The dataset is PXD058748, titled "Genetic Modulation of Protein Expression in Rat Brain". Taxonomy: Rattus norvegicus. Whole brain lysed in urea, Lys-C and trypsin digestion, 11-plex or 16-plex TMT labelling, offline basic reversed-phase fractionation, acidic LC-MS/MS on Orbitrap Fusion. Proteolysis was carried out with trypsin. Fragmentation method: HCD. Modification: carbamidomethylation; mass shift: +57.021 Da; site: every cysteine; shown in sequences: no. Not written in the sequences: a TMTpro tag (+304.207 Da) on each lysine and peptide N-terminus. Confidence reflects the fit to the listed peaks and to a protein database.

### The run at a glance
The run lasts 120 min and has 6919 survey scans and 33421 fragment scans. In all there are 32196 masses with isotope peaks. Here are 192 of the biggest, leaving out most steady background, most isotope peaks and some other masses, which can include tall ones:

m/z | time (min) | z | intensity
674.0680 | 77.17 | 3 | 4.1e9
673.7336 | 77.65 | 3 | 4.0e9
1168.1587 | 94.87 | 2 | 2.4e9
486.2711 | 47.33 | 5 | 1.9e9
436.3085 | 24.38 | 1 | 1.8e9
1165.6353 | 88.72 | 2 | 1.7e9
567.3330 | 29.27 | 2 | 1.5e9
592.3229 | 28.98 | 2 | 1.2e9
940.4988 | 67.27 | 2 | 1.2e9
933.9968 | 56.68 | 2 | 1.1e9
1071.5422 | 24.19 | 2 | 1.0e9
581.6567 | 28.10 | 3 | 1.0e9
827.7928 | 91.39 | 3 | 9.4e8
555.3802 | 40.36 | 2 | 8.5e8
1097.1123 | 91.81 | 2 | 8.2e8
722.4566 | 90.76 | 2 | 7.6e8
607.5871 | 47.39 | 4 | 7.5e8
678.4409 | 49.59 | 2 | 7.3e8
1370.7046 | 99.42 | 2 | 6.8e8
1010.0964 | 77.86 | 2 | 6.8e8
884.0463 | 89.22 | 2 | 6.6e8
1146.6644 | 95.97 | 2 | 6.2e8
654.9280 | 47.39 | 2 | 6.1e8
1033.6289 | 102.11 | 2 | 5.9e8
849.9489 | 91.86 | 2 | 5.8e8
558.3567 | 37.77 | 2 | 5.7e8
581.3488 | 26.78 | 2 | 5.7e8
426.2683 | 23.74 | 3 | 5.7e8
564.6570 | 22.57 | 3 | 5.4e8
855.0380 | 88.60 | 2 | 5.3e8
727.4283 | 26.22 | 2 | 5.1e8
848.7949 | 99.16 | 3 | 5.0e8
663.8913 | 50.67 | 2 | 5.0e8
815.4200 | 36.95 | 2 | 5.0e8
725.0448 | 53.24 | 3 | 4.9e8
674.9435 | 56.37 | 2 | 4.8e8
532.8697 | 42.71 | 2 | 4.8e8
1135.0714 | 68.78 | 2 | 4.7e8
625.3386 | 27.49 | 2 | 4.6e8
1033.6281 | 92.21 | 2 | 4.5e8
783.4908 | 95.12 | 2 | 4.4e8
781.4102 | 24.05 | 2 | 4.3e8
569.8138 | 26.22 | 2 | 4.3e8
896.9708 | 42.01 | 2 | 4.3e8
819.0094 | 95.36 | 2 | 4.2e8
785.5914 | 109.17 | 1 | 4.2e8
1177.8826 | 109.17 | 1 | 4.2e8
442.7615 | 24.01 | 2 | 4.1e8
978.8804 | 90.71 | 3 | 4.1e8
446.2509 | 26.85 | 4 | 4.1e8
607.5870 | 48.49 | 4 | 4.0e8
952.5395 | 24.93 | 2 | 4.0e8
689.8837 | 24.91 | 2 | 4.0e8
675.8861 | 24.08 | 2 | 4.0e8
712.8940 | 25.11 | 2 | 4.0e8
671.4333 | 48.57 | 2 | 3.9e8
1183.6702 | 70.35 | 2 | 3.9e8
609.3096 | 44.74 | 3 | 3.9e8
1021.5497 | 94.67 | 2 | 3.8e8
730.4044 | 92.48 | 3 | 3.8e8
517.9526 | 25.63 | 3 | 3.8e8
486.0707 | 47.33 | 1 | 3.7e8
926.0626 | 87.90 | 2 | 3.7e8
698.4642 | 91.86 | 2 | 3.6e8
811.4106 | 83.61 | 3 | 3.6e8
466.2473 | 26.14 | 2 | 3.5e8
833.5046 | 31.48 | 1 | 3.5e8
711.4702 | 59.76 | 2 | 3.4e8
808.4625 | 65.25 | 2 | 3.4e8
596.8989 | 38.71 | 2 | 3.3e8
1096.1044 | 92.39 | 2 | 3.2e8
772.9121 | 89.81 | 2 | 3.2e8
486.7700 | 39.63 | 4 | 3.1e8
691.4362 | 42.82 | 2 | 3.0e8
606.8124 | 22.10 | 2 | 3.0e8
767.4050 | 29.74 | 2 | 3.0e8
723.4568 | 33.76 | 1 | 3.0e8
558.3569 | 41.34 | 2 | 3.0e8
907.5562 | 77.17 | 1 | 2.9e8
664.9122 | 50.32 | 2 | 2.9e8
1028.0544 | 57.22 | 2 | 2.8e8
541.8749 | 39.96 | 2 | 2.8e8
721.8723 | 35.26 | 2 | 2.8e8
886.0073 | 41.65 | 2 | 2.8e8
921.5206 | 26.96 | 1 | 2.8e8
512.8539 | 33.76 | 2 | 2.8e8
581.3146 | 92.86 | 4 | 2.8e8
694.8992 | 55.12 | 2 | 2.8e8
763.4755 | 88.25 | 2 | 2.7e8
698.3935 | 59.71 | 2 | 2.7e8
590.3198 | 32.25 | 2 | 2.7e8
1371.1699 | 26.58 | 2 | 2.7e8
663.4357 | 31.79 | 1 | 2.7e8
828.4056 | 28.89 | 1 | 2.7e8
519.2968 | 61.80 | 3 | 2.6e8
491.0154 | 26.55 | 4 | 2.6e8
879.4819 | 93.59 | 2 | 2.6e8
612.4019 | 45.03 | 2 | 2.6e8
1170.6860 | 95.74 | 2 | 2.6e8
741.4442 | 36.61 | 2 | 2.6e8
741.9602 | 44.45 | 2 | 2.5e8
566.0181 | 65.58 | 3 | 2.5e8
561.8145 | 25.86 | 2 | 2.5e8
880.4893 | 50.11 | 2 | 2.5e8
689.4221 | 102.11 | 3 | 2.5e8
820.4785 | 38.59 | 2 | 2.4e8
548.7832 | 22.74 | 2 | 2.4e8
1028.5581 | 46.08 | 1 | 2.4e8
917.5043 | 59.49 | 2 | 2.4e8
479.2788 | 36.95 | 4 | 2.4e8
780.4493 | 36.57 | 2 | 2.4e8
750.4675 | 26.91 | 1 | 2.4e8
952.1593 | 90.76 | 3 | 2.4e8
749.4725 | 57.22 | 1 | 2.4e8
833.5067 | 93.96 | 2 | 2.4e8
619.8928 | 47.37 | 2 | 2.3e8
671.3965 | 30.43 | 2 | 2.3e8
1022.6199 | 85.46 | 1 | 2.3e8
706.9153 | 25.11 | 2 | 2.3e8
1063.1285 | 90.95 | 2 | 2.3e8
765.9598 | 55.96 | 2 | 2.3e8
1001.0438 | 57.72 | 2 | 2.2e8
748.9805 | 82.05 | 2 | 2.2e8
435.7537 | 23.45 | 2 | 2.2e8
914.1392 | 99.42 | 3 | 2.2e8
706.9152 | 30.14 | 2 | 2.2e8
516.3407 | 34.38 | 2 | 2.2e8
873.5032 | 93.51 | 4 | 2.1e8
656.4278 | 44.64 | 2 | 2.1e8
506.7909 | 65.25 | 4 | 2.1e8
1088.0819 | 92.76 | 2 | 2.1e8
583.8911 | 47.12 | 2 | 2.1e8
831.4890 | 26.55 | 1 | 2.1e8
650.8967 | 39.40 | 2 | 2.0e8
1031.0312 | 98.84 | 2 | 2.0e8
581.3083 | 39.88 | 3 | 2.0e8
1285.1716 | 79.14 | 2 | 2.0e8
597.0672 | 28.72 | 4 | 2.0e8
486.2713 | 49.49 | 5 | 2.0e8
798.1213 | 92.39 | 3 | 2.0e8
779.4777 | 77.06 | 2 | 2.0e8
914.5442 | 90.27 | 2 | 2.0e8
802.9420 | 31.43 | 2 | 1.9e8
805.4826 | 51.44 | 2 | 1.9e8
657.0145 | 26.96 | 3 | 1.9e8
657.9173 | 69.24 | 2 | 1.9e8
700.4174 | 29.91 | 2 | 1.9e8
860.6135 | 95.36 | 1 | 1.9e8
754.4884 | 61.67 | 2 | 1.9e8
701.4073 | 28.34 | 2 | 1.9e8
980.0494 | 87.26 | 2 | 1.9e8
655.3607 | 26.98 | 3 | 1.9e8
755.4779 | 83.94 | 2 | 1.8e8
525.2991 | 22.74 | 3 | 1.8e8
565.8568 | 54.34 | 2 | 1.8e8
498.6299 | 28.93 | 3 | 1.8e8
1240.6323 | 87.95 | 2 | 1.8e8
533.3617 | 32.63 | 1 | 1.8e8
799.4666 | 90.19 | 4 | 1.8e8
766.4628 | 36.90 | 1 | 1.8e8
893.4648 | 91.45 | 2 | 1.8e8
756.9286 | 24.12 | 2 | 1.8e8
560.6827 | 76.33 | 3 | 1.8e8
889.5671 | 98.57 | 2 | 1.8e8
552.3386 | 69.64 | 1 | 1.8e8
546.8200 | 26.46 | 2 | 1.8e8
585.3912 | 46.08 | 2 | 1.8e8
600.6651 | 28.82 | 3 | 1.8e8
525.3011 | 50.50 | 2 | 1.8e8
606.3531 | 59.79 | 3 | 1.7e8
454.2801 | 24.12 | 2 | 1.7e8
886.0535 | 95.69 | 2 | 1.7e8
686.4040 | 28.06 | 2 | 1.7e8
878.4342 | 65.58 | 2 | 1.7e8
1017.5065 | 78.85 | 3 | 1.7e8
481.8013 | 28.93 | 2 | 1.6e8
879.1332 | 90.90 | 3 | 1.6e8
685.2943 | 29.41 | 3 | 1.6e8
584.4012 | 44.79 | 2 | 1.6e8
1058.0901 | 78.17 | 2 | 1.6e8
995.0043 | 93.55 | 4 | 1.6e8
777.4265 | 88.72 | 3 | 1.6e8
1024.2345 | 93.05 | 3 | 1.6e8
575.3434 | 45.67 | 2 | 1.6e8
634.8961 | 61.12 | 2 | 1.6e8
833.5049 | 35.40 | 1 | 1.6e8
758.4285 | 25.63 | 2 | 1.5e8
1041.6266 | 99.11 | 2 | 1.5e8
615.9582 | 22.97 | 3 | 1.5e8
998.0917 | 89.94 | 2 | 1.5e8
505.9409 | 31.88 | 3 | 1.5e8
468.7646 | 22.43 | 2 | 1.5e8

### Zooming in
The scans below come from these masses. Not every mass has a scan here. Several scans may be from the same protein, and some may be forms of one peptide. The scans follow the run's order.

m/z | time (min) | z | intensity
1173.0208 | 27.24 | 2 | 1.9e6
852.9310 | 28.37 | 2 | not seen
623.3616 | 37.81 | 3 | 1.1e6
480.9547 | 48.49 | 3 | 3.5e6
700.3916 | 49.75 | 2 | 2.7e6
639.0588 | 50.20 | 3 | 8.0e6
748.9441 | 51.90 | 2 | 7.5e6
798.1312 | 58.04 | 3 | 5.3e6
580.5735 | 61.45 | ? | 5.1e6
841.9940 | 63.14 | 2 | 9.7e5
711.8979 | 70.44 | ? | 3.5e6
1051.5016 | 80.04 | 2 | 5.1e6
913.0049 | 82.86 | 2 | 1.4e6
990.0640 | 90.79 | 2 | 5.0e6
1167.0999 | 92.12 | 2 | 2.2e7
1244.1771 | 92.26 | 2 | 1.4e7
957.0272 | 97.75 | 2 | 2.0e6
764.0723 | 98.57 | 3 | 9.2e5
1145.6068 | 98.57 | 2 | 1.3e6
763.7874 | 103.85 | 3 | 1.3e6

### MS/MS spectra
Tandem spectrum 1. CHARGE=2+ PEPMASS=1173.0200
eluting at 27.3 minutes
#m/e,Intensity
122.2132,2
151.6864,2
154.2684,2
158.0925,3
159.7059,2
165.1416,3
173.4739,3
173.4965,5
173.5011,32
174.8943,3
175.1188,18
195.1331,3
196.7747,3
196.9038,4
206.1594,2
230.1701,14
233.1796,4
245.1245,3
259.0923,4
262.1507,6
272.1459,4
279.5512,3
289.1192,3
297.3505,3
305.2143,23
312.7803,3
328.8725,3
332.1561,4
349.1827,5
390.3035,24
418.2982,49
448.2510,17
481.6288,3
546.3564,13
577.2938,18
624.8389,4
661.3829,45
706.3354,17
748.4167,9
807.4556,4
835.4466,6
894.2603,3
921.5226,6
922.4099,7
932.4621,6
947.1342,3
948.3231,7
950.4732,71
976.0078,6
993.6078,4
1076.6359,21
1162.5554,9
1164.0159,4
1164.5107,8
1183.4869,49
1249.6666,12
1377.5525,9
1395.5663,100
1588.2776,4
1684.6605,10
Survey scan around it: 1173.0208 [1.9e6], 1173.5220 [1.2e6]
Proposed sequence: LQDSSDPDTCSEEEVSSR
Confidence: very high
Lower-ranked matches: none
Annotation:
ion	m/z
y12	1395.5663
b6	950.4732
b1	418.2982
y10	1183.4869
b3	661.3829
a1	390.3035
tag ion	305.2143
y1	175.1188
y5	577.2938
y4	448.2510
y6	706.3354
b2	546.3564
y15	1684.6605
b4	748.4167
b8	1162.5554
y12-H2O	1377.5525
precursor-NH3(2+)	1164.5107
y8	922.4099
b5	835.4466
b6-H2O	932.4621
y2	262.1507
y3	349.1827
y3-NH3	332.1561
precursor-H2O(2+)	1164.0159
a5	807.4556
internal EE	259.0923
y2-NH3	245.1245
y1-NH3	158.0925

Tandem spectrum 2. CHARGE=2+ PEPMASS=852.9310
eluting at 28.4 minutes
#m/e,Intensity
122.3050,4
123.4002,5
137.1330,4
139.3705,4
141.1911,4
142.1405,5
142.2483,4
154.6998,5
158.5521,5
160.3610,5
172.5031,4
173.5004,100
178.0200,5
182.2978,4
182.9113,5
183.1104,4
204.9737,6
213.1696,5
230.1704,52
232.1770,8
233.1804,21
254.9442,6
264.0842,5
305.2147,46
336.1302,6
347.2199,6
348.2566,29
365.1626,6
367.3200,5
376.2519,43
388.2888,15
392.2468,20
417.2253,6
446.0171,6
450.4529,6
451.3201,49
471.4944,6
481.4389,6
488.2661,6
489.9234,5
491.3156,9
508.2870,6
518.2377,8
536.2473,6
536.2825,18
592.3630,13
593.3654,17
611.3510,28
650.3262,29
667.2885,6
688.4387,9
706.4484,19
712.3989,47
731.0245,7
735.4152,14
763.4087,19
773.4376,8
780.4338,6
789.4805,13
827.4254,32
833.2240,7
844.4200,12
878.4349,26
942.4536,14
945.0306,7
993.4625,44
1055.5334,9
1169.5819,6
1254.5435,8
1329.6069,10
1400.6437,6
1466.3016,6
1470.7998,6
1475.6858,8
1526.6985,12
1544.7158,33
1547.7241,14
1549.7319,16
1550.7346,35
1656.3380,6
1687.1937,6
Proposed sequence: ACNLDDTCK
Confidence: very high
Lower-ranked matches: none
Annotation:
ion	m/z
y1	451.3201
y3	712.3989
tag ion	305.2147
b6	993.4625
b1	376.2519
y4	827.4254
b3	650.3262
a1	348.2566
y2	611.3510
b5	878.4349
b4	763.4087
b2	536.2825
a4	735.4152
y5	942.4536
precursor-NH3(2+)	844.4200
y8	1329.6069
y6	1055.5334
b8	1254.5435
y7	1169.5819
a2	508.2870

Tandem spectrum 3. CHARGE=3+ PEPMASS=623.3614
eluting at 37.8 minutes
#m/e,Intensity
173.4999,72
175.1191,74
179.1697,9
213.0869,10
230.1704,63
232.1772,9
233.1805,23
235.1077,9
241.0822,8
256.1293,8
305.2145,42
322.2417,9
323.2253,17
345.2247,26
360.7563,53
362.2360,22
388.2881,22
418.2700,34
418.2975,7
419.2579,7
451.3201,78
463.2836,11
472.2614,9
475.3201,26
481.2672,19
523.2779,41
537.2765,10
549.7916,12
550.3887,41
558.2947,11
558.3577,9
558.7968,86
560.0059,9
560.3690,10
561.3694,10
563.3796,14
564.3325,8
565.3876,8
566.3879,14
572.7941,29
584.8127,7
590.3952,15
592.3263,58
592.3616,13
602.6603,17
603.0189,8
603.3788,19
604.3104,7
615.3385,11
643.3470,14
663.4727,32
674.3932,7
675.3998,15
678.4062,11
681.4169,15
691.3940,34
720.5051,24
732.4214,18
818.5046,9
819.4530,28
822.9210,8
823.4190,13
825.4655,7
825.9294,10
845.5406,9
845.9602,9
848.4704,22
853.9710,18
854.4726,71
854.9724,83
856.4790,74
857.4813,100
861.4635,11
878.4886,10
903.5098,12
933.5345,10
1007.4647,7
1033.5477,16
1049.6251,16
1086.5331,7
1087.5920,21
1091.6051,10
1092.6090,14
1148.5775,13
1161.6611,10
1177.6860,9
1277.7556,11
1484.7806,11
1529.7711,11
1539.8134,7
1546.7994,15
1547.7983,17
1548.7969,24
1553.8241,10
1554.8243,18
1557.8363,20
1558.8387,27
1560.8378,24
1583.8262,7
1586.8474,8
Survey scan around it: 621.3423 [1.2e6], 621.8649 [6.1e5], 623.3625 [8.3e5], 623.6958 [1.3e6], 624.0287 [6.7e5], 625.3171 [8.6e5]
Proposed sequence: GTEVQVDDIKR
Confidence: very high
Lower-ranked matches: none
Annotation:
ion	m/z
y1	175.1191
b3	592.3263
y3(2+)	360.7563
tag ion	305.2145
y4(2+)	418.2700
b4	691.3940
b5	819.4530
y3	720.5051
b1	362.2360
y6	1049.6251
b7	1033.5477
y2-NH3	590.3952
b8	1148.5775
b2	463.2836
y5-NH3	933.5345
y7	1177.6860
y4-NH3	818.5046
a3	564.3325

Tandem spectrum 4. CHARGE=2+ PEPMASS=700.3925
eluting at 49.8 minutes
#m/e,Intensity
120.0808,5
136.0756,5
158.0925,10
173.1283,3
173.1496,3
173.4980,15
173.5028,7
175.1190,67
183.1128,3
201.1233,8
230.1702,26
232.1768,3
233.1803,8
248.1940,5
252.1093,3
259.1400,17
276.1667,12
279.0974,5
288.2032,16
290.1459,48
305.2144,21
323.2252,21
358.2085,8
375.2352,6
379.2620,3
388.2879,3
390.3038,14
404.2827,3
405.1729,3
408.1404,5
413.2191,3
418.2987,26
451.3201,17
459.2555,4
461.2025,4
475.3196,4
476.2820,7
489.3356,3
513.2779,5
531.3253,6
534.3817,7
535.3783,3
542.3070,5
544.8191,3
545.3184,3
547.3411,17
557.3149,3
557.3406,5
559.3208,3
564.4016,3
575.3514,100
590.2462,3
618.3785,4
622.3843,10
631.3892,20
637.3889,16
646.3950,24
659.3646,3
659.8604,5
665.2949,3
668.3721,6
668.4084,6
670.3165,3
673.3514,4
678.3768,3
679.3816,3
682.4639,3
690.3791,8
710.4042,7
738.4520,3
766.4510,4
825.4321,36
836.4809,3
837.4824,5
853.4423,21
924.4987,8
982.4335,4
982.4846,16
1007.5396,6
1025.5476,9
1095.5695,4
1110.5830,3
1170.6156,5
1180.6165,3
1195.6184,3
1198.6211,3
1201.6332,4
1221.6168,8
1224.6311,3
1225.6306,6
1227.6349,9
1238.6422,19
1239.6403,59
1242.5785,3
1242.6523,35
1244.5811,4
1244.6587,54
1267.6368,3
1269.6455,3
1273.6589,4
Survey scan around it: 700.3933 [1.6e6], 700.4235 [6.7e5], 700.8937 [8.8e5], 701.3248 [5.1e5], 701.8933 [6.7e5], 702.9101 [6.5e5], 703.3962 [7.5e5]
Proposed sequence: LEYDVTVTR
Confidence: very high
Lower-ranked matches: none
Annotation:
ion	m/z
y5	575.3514
y1	175.1190
b4	825.4321
b1	418.2987
y7	853.4423
tag ion	305.2144
b2	547.3411
y2-NH3	259.1400
y8	982.4846
a1	390.3038
y2	276.1667
y1-NH3	158.0925
b6	1025.5476
y6	690.3791
y3-NH3	358.2085
b5	924.4987
y4	476.2820
b3	710.4042
y3	375.2352
b6-H2O	1007.5396
Y immonium	136.0756
y5-H2O	557.3406
internal EYD	408.1404
y4-NH3	459.2555
y6-NH3	673.3514

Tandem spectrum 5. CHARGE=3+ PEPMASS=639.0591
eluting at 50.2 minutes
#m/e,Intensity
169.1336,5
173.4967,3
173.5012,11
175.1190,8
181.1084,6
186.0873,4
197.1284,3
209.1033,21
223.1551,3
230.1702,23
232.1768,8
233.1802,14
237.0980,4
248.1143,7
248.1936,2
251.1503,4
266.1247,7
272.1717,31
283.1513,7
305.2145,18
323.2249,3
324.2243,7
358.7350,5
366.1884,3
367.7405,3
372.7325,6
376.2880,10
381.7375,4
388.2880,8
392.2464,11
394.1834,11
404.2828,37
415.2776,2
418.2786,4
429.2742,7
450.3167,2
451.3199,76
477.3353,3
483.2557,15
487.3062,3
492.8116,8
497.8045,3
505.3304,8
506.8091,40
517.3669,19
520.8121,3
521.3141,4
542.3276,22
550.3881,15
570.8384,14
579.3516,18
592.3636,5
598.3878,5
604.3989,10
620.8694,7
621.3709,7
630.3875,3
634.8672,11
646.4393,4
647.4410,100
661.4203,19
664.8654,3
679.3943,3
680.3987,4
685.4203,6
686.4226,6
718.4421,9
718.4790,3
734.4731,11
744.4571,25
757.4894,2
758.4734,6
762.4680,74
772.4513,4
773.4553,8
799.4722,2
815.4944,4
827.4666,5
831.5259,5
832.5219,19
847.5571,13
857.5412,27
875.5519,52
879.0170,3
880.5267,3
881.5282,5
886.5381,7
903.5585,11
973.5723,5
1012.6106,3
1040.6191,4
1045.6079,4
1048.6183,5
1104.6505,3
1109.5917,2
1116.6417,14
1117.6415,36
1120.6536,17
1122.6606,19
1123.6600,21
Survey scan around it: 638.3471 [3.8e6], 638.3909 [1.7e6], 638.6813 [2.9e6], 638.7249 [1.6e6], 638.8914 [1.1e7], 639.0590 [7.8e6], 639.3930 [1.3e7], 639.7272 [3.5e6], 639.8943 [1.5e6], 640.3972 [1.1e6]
Proposed sequence: VLSGTIHAGQPVK
Confidence: very high
Lower-ranked matches: none
Annotation:
ion	m/z
y3	647.4410
y1	451.3199
b5	762.4680
b6	875.5519
b7(2+)	506.8091
b1	404.2828
b6-H2O	857.5412
b5-H2O	744.4571
b8(2+)	542.3276
b9-H2O isotope	1123.6600
internal HA	209.1033
b2	517.3669
b9-H2O	1122.6606
y5	832.5219
b4	661.4203
tag ion	305.2145
y2	550.3881
b9(2+)	570.8384
a6	847.5571
y6	903.5585
a5	734.4731
internal HAGQ	394.1834
b10(2+)	634.8672
b3	604.3989
a1	376.2880
y6-NH3	886.5381
internal HAG	266.1247
y3(2+)	324.2243
internal HA-CO	181.1084
y4-NH3	758.4734
internal PV-CO	169.1336
y7(2+) isotope	521.3141
internal GQ	186.0873
y7	1040.6191
internal IH	251.1503
y5-NH3	815.4944
y7(2+)	520.8121
internal IH-CO	223.1551
internal PV	197.1284
b7-H2O(2+)	497.8045
b7	1012.6106
y4-H2O	757.4894

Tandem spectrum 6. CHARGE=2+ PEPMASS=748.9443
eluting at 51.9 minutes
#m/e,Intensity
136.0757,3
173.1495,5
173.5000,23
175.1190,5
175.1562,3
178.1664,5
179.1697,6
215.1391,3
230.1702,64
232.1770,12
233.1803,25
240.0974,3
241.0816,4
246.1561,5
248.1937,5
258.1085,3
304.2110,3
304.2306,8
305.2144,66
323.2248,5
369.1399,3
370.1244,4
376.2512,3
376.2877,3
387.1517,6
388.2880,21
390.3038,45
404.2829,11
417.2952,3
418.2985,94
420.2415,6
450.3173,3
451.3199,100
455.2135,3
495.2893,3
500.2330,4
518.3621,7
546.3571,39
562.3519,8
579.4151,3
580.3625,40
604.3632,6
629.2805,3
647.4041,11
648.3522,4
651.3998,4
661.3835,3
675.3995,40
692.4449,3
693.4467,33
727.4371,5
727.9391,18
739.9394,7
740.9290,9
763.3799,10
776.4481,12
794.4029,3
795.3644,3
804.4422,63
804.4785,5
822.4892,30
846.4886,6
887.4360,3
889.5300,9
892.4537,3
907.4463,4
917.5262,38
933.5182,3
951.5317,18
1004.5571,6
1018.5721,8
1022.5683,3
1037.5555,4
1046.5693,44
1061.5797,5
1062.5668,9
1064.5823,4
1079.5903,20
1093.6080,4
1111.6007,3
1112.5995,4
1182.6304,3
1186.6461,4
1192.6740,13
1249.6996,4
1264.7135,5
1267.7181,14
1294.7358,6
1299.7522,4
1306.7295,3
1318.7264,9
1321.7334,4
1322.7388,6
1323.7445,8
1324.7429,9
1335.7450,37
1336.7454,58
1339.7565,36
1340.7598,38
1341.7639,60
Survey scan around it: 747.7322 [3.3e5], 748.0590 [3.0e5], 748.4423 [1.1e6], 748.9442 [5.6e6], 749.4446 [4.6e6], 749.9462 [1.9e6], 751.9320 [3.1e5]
Proposed sequence: LQEELEK
Confidence: very high
Lower-ranked matches: none
Annotation:
ion	m/z
y1	451.3199
b1	418.2985
tag ion	305.2144
b4	804.4422
a1	390.3038
b6	1046.5693
y2	580.3625
b3	675.3995
b2	546.3571
b5	917.5262
y3	693.4467
y4	822.4892
y6	1079.5903
y5	951.5317
a4	776.4481
a3	647.4041
a5	889.5300
y6-NH3	1062.5668
a6	1018.5721
y2-H2O	562.3519
a2	518.3621
precursor-H2O(2+)	739.9394
internal QEE	387.1517
y4-H2O	804.4785
y6-H2O	1061.5797
internal QEEL	500.2330
internal QE	258.1085
internal QEE-H2O	369.1399
internal QE-H2O	240.0974
y5-H2O	933.5182

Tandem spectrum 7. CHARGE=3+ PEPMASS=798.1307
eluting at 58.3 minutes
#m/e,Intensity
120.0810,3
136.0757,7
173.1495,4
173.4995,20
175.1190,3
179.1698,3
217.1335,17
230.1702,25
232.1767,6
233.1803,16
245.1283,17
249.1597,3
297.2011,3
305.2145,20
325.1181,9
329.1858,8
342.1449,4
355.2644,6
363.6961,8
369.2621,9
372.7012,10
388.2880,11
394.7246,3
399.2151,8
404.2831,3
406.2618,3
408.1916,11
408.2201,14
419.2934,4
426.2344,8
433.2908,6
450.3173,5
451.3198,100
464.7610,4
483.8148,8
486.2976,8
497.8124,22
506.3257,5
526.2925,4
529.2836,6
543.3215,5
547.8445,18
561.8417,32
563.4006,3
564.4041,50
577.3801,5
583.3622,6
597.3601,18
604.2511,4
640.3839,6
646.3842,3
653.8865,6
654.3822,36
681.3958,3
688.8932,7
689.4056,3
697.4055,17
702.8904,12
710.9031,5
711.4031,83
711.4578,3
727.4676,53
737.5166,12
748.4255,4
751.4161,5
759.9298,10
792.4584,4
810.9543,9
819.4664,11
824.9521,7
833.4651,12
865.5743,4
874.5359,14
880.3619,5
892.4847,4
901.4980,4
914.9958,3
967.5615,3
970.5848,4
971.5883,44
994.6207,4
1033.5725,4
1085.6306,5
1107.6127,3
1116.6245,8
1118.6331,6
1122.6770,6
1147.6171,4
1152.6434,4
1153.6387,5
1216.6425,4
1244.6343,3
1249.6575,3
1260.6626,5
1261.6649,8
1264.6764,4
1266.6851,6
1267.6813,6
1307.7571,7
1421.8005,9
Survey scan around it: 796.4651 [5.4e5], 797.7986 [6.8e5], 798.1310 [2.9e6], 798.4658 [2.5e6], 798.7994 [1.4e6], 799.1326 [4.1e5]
Proposed sequence: KQEQANNPFYIK
Confidence: very high
Lower-ranked matches: none
Annotation:
ion	m/z
y1	451.3198
b7(2+)	711.4031
y3	727.4676
y2	564.4041
y5	971.5883
b6(2+)	654.3822
b4(2+)	561.8417
b3(2+)	497.8124
tag ion	305.2145
b5(2+)	597.3601
internal PF-CO	217.1335
internal PF	245.1283
y4	874.5359
b7-NH3(2+)	702.8904
b9(2+)	833.4651
b1	737.5166
internal PFY	408.1916
b8(2+)	759.9298
b7	1421.8005
b1(2+)	369.2621
y5(2+)	486.2976
b9-NH3(2+)	824.9521
b6	1307.7571
Y immonium	136.0757
b4	1122.6770
b2(2+)	433.2908
y6	1085.6306
y6(2+)	543.3215
b8-NH3(2+)	751.4161
precursor-NH3(3+)	792.4584
b3	994.6207
b2	865.5743
b10(2+)	914.9958
F immonium	120.0810

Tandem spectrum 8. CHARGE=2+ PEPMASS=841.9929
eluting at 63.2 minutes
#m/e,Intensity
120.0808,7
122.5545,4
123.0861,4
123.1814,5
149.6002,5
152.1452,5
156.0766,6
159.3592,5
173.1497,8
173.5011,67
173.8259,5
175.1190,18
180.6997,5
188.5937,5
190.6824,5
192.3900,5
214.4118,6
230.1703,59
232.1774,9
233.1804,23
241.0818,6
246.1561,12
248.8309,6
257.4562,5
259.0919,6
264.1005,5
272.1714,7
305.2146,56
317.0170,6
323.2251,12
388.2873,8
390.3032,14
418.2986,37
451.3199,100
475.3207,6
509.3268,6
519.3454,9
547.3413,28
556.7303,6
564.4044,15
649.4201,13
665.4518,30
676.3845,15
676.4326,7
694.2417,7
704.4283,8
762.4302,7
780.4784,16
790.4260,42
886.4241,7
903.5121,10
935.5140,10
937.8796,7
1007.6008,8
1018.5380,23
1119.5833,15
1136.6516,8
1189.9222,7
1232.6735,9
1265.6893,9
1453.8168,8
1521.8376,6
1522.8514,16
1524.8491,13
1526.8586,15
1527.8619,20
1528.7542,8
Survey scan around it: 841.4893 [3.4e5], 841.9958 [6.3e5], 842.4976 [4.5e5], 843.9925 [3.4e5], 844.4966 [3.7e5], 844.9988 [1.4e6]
Proposed sequence: LEENIDTIK
Confidence: very high
Lower-ranked matches: none
Annotation:
ion	m/z
y1	451.3199
tag ion	305.2146
b4	790.4260
b1	418.2986
y3	665.4518
b2	547.3413
b6	1018.5380
y4	780.4784
b3	676.3845
y2	564.4044
b7	1119.5833
a1	390.3032
b5	903.5121
y8	1265.6893
b8	1232.6735
a2	519.3454
y7	1136.6516
y6	1007.6008
a4	762.4302
internal EE-H2O	241.0818
internal EE	259.0919

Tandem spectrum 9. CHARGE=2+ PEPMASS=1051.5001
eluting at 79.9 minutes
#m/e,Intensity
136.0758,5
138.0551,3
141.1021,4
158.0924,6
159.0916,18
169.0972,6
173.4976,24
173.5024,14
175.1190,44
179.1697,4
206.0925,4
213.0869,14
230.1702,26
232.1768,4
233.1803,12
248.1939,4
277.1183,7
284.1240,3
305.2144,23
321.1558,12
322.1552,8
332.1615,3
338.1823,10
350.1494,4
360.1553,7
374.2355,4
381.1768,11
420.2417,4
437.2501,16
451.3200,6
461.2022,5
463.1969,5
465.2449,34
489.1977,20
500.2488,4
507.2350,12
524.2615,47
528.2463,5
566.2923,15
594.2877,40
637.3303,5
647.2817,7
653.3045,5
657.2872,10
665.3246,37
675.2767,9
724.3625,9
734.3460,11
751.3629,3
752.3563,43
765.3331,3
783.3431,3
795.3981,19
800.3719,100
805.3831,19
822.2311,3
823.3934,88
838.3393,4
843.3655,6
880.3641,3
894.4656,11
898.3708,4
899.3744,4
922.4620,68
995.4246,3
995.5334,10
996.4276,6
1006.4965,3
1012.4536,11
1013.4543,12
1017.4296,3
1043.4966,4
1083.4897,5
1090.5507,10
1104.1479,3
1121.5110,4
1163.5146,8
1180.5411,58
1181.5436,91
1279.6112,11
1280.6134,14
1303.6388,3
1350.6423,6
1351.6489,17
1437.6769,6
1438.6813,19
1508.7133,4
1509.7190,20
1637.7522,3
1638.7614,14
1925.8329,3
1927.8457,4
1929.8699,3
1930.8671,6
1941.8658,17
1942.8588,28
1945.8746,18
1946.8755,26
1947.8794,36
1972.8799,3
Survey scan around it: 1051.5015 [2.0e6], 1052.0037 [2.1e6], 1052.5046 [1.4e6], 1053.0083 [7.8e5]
Proposed sequence: CEASAVPAPDFEWYR
Confidence: very high
Lower-ranked matches: none
Annotation:
ion	m/z
y5	800.3719
b5	823.3934
b6	922.4620
y9	1180.5411
y3	524.2615
y1	175.1190
b4	752.3563
b2	594.2877
b3	665.3246
b1	465.2449
tag ion	305.2144
internal PDFE	489.1977
a5	795.3981
b5-H2O	805.3831
W immonium	159.0916
a1	437.2501
a2	566.2923
y10 isotope	1280.6134
internal PD	213.0869
y7 isotope	1013.4543
y2-NH3	321.1558
y3-NH3	507.2350
b4-H2O	734.3460
a6	894.4656
internal PAPD	381.1768
y10	1279.6112
y7	1012.4536
b8	1090.5507
y2	338.1823
internal PAPDFE	657.2872
a4	724.3625
internal PDFEW	675.2767
internal WY-CO	322.1552
y9-NH3	1163.5146
internal PDF	360.1553
internal FE	277.1183
y1-NH3	158.0924
y12	1437.6769
y11	1350.6423
internal PA	169.0972
internal FEW	463.1969
Y immonium	136.0758
y8	1083.4897
a3	637.3303
y4	653.3045
internal PAPDF	528.2463
internal WY	350.1494
y13	1508.7133
internal PA-CO	141.1021
internal PDFEWY	838.3393
y6-NH3 isotope	899.3744
y6-NH3	898.3708
y14	1637.7522
internal APD	284.1240
y5-NH3	783.3431
y7-NH3	995.4246

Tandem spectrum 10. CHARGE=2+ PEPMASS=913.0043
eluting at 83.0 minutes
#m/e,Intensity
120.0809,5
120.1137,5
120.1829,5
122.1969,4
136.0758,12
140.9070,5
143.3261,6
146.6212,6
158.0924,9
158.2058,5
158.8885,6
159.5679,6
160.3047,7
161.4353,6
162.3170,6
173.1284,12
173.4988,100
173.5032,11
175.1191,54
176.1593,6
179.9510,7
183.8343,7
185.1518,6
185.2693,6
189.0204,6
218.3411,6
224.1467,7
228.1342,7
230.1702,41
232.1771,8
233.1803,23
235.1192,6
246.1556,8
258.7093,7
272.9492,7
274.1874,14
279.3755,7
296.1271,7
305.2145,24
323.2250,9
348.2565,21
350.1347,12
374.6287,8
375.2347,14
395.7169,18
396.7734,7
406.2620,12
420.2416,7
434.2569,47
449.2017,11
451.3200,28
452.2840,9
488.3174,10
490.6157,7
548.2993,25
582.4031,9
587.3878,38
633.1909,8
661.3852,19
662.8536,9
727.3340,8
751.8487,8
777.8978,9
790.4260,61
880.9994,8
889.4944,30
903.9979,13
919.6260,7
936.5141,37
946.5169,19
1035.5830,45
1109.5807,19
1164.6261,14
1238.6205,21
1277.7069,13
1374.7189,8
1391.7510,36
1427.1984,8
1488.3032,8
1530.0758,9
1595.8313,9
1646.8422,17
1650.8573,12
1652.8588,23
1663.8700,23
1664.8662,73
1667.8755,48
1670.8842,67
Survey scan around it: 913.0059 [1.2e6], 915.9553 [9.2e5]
Proposed sequence: ENLEVGYEVLTVR
Confidence: very high
Lower-ranked matches: none
Annotation:
ion	m/z
b4	790.4260
y1	175.1191
b1	434.2569
y9	1035.5830
y5	587.3878
y8	936.5141
y12	1391.7510
b5	889.4944
b2	548.2993
tag ion	305.2145
b8	1238.6205
b7	1109.5807
b6	946.5169
b3	661.3852
y10	1164.6261
y3	375.2347
y2	274.1874
y11	1277.7069
precursor-H2O(2+)	903.9979
a1	406.2620
Y immonium	136.0758
internal GYE	350.1347
internal EVGY	449.2017
y4	488.3174
y1-NH3	158.0924
y12-NH3	1374.7189

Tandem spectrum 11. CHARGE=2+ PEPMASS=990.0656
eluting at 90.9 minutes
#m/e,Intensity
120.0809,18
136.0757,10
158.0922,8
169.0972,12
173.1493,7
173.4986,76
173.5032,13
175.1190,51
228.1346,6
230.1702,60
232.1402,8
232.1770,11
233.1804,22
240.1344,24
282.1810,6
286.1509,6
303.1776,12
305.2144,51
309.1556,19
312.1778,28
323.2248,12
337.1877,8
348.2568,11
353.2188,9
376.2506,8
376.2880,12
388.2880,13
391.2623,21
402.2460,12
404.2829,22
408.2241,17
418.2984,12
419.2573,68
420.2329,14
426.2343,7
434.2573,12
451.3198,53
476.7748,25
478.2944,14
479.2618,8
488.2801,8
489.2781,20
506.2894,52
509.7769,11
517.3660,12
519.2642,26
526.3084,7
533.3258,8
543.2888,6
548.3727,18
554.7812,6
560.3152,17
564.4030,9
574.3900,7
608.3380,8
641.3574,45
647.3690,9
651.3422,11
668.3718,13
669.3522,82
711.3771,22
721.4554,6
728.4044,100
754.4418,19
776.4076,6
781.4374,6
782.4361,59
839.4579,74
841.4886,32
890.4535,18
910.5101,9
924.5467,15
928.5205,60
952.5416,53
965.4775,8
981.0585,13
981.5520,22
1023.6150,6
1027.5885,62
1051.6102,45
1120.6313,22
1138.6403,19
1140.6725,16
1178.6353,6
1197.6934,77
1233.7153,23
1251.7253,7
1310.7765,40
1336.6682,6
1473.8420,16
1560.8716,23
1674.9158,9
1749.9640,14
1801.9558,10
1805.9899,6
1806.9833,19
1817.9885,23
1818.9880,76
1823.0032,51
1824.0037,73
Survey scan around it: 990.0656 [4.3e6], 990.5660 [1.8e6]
Proposed sequence: NSYLGLVSLPAASVAGR
Confidence: very high
Lower-ranked matches: none
Annotation:
ion	m/z
y8	728.4044
b3	669.3522
y13	1197.6934
b5	839.4579
b1	419.2573
y11	1027.5885
y10	928.5205
b4	782.4361
b6	952.5416
b2	506.2894
y1	175.1190
tag ion	305.2144
a3	641.3574
b7	1051.6102
y14	1310.7765
y9	841.4886
internal PAA	240.1344
y16	1560.8716
b9-H2O	1233.7153
y8-NH3	711.3771
b8-H2O	1120.6313
precursor-NH3(2+)	981.5520
a1	391.2623
y5	489.2781
a4	754.4418
b8	1138.6403
y6	560.3152
y12	1140.6725
y15	1473.8420
a6	924.5467
a2	478.2944
precursor-H2O(2+)	981.0585
y3	303.1776
internal PA	169.0972
y4	402.2460
b3-H2O	651.3422
Y immonium	136.0757
y10-H2O	910.5101
internal LPAA	353.2188
y2	232.1402
y1-NH3	158.0922
b2-H2O	488.2801
b9	1251.7253
internal PAASV	426.2343
y6-NH3	543.2888
y3-NH3	286.1509
a7	1023.6150
internal VAG	228.1346
internal LPA	282.1810

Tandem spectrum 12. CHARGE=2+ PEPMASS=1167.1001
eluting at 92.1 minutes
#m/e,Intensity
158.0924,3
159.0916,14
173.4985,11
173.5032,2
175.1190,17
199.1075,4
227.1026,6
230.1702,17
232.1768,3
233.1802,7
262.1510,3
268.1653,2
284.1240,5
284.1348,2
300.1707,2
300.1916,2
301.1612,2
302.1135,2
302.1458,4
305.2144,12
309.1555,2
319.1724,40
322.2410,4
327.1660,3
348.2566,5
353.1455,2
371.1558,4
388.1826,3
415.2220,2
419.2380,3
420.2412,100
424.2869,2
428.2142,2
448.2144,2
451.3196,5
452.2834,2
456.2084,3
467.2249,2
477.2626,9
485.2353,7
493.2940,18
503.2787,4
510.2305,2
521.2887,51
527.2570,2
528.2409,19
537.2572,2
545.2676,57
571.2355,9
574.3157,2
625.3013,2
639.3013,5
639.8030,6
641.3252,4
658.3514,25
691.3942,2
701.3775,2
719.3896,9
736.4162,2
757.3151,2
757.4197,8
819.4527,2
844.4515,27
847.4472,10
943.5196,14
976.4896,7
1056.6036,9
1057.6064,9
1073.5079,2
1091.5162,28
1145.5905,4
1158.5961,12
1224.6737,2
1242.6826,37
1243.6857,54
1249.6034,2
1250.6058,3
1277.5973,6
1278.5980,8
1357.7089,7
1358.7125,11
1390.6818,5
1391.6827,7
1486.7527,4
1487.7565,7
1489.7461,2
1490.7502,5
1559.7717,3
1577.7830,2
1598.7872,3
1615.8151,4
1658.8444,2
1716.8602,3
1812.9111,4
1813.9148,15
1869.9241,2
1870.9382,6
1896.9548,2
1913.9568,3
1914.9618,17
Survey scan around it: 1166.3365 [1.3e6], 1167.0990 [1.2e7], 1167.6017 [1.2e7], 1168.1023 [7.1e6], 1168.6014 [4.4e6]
Proposed sequence: DTPTQEDWLVSVLPEGSR
Confidence: very high
Lower-ranked matches: none
Annotation:
ion	m/z
b1	420.2412
y5	545.2676
y11 isotope	1243.6857
b2	521.2887
y3	319.1724
y11	1242.6826
b7	1091.5162
y8	844.4515
y6	658.3514
y5-NH3	528.2409
a2	493.2940
y1	175.1190
W immonium	159.0916
y9	943.5196
precursor-NH3(2+)	1158.5961
tag ion	305.2144
y12 isotope	1358.7125
b5	847.4472
internal PTQED	571.2355
y10 isotope	1057.6064
b4	719.3896
y10	1056.6036
b8 isotope	1278.5980
y7	757.4197
b9 isotope	1391.6827
y12	1357.7089
y13 isotope	1487.7565
b6	976.4896
b8	1277.5973
internal PE	227.1026
b9	1390.6818
internal PEG	284.1240
b2-H2O	503.2787
y6-NH3	641.3252
y13	1486.7527
y16	1812.9111
internal TP	199.1075
y3-NH3	302.1458
internal PEGS	371.1558
y1-NH3	158.0924
y17	1913.9568
y2	262.1510
internal PTQ	327.1660
a8 isotope	1250.6058
internal PTQE	456.2084
internal PTQ-H2O	309.1555
a4	691.3942
internal DW	302.1135
internal LVS	300.1916
y4	448.2144
internal WL	300.1707
b10	1489.7461
b4-H2O	701.3775
a8	1249.6034
a5	819.4527
internal PTQEDW	757.3151
y5-H2O	527.2570
y11-H2O	1224.6737
internal TPTQ	428.2142
b7-H2O	1073.5079
y3-H2O	301.1612

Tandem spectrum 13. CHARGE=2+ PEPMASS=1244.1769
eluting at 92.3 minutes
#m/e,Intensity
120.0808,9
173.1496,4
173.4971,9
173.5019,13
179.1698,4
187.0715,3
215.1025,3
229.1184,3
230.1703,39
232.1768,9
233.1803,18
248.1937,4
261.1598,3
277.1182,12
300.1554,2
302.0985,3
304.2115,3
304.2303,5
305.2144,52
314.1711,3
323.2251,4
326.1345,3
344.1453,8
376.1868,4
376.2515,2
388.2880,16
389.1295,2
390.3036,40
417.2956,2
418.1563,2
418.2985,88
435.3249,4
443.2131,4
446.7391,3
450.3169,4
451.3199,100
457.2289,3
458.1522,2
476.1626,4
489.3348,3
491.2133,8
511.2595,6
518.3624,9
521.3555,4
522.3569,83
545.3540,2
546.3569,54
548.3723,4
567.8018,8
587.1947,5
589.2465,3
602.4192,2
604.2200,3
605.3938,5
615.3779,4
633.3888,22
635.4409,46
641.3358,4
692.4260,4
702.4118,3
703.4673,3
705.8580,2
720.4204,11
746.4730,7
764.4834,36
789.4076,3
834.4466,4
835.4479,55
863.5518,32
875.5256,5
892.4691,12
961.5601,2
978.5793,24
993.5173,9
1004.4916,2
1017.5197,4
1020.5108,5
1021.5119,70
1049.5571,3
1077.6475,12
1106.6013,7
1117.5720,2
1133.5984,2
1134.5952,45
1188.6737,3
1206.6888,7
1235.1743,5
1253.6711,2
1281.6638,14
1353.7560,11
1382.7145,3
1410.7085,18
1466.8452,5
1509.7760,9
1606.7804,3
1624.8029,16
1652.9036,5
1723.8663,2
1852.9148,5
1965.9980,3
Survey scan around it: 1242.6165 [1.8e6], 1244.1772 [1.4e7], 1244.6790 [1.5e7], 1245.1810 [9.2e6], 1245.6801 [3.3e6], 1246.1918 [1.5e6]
Proposed sequence: LQSSDGEIFEVDVEIAK
Confidence: very high
Lower-ranked matches: none
Annotation:
ion	m/z
y1	451.3199
b1	418.2985
y2	522.3569
b7	1021.5119
b5	835.4479
b2	546.3569
tag ion	305.2144
y3	635.4409
b8	1134.5952
a1	390.3036
y4	764.4834
y5	863.5518
y6	978.5793
b3	633.3888
b10	1410.7085
b12	1624.8029
b9	1281.6638
y7	1077.6475
internal FE	277.1182
b6	892.4691
y9	1353.7560
b4	720.4204
a7	993.5173
a2	518.3624
F immonium	120.0808
b11	1509.7760
internal FEVD	491.2133
internal EVD	344.1453
y8	1206.6888
y4-H2O	746.4730
a8	1106.6013
a3	605.3938
y12	1652.9036
precursor-H2O(2+)	1235.1743
b14	1852.9148
y10	1466.8452
internal FEV	376.1868
b3-H2O	615.3779
internal EVDV	443.2131
a4	692.4260
internal EVD-H2O	326.1345
internal GE	187.0715
internal EV	229.1184
b4-H2O	702.4118
b15	1965.9980
internal VD	215.1025
internal IF	261.1598
internal DGE	302.0985
internal DVEI	457.2289
internal VDV	314.1711
b12-H2O	1606.7804
y8-H2O	1188.6737
a10	1382.7145
internal GEI	300.1554
internal QSSD	418.1563
b8-NH3	1117.5720
b13	1723.8663
b7-NH3	1004.4916
internal SDGE	389.1295
a9	1253.6711
y6-NH3	961.5601

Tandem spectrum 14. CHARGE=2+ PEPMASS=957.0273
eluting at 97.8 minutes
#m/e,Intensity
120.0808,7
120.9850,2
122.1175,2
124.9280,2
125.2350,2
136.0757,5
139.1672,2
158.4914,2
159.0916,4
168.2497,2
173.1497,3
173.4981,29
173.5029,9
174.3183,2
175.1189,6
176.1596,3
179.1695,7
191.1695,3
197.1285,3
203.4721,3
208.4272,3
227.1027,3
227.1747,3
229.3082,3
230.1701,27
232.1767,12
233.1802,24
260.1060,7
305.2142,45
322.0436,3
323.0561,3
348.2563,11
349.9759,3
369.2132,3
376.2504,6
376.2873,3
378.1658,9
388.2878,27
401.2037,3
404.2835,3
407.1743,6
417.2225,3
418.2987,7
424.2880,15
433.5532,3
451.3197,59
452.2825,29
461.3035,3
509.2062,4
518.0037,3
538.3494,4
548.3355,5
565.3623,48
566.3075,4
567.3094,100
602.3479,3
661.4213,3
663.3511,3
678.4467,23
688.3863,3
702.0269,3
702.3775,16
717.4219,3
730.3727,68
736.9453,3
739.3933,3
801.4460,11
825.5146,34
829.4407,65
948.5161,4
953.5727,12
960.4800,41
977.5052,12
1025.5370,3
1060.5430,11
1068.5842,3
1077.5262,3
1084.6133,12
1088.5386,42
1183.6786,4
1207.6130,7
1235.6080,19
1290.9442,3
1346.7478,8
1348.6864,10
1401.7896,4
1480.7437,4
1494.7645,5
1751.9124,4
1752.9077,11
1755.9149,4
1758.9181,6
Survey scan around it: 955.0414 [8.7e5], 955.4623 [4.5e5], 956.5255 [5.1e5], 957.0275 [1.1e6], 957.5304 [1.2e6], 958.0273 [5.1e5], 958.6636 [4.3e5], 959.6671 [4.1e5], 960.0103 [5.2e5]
Proposed sequence: FDYVMQFLNK
Confidence: very high
Lower-ranked matches: none
Annotation:
ion	m/z
b2	567.3094
b3	730.3727
b4	829.4407
y1	451.3197
y2	565.3623
tag ion	305.2142
b6	1088.5386
b5	960.4800
y4	825.5146
b1	452.2825
y3	678.4467
b7	1235.6080
a3	702.3775
a1	424.2880
y6	1084.6133
y5	953.5727
a4	801.4460
a6	1060.5430
b8	1348.6864
internal DYV	378.1658
y8	1346.7478
a7	1207.6130
F immonium	120.0808
internal MQ	260.1060
internal MQF	407.1743
y2-NH3	548.3355
Y immonium	136.0757
precursor-NH3(2+)	948.5161
internal DYVM	509.2062
y7	1183.6786
y3-NH3	661.4213

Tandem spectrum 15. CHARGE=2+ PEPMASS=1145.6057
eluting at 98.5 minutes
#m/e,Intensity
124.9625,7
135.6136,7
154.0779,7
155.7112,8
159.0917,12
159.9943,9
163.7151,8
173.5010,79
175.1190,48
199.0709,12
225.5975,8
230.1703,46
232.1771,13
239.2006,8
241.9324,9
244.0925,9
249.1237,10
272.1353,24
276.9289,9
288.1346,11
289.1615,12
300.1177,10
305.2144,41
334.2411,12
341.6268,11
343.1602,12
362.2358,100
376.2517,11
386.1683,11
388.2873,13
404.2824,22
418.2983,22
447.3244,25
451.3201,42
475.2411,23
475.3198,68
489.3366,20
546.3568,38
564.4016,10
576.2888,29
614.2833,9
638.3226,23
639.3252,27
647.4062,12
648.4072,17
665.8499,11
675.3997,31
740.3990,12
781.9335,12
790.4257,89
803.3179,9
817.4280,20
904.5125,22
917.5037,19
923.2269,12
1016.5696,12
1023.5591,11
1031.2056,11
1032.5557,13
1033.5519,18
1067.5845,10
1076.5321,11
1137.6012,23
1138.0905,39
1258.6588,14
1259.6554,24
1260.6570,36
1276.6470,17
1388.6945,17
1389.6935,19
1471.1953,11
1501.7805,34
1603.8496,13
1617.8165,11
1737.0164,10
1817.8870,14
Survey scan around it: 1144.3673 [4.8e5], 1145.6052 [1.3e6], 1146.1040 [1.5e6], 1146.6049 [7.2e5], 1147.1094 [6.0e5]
Proposed sequence: GLAEDIENEVVQITWNR
Confidence: very high
Lower-ranked matches: none
Annotation:
ion	m/z
b1	362.2358
b5	790.4257
b2	475.3198
y1	175.1190
tag ion	305.2144
b3	546.3568
b4	675.3997
y4	576.2888
a2	447.3244
y2-NH3	272.1353
y3	475.2411
y6	817.4280
y10	1258.6588
b7	1032.5557
W immonium	159.0917
a1	334.2411
a4	647.4062
y2	289.1615
internal NEV	343.1602

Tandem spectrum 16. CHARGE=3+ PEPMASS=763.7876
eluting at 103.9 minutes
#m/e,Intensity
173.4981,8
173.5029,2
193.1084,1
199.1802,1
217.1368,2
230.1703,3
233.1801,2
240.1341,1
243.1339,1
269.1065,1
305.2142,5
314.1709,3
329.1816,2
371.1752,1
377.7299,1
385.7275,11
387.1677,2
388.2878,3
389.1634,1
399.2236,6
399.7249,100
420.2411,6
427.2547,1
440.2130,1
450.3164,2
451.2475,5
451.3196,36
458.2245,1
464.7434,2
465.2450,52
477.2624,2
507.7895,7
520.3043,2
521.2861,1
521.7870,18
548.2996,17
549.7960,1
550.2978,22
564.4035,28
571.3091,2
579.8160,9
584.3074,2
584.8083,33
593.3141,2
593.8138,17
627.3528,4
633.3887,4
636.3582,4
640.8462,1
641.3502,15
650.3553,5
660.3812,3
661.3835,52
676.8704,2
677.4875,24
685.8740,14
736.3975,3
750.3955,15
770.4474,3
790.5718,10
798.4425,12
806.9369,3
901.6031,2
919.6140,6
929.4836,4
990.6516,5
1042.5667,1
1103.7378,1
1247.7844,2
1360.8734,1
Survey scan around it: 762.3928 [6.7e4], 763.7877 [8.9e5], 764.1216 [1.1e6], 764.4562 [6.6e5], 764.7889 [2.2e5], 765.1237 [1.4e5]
Proposed sequence: DGALHMIGSLAEILLK
Confidence: very high
Lower-ranked matches: none
Annotation:
ion	m/z
b5(2+)	399.7249
b4	661.3835
b6(2+)	465.2450
y1	451.3196
b9-H2O(2+)	584.8083
y2	564.4035
y3	677.4875
b8(2+)	550.2978
b7(2+)	521.7870
b9(2+)	593.8138
b3	548.2996
b12(2+)	750.3955
b10-H2O(2+)	641.3502
b11(2+)	685.8740
b5	798.4425
y4	790.5718
y5	919.6140
b1	420.2411
y6	990.6516
b10(2+)	650.3553
tag ion	305.2142
a4	633.3887
b6	929.4836
internal LAE	314.1709
a5	770.4474
b13(2+)	806.9369
y5-H2O	901.6031
a3	520.3043
internal GSLA	329.1816
b2	477.2624
y9	1247.7844
b11-H2O(2+)	676.8704
internal HM	269.1065
b7	1042.5667
y10	1360.8734
internal LAEI	427.2547
y7	1103.7378
internal EI	243.1339

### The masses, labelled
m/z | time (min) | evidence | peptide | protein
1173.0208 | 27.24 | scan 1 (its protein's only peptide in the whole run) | LQDSSDPDTCSEEEVSSR | Arhgef2 (rests on one peptide)
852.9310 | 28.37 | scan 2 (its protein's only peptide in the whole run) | ACNLDDTCK | Gfra1 (rests on one peptide)
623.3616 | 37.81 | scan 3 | GTEVQVDDIKR | Ruvbl2
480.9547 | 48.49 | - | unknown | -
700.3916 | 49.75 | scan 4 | LEYDVTVTR | Plekha5
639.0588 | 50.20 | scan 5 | VLSGTIHAGQPVK | Eftud2
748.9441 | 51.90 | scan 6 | LQEELEK | Dst
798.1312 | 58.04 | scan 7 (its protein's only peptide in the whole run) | KQEQANNPFYIK | Ap3d1 (rests on one peptide)
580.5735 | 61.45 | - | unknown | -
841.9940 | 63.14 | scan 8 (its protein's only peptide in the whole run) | LEENIDTIK | Rad50 (rests on one peptide)
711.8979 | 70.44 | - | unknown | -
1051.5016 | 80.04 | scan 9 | CEASAVPAPDFEWYR | Lsamp
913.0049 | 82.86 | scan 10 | ENLEVGYEVLTVR | Celsr2
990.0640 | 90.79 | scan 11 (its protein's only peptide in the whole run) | NSYLGLVSLPAASVAGR | Dab2ip (rests on one peptide)
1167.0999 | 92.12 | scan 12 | DTPTQEDWLVSVLPEGSR | Xpnpep1
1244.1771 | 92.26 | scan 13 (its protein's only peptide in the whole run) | LQSSDGEIFEVDVEIAK | Skp1 (rests on one peptide)
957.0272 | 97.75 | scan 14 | FDYVMQFLNK | Gls
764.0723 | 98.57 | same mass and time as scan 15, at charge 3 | GLAEDIENEVVQITWNR | Eftud2
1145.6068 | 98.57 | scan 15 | GLAEDIENEVVQITWNR | Eftud2
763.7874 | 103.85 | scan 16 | DGALHMIGSLAEILLK | Ipo7

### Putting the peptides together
- Scans 5 and 15: 2 peptides of 116 kDa U5 small nuclear ribonucleoprotein component (Eftud2, F1LM66). These scans cover residues 493-505 and 692-708 of its 969 residues.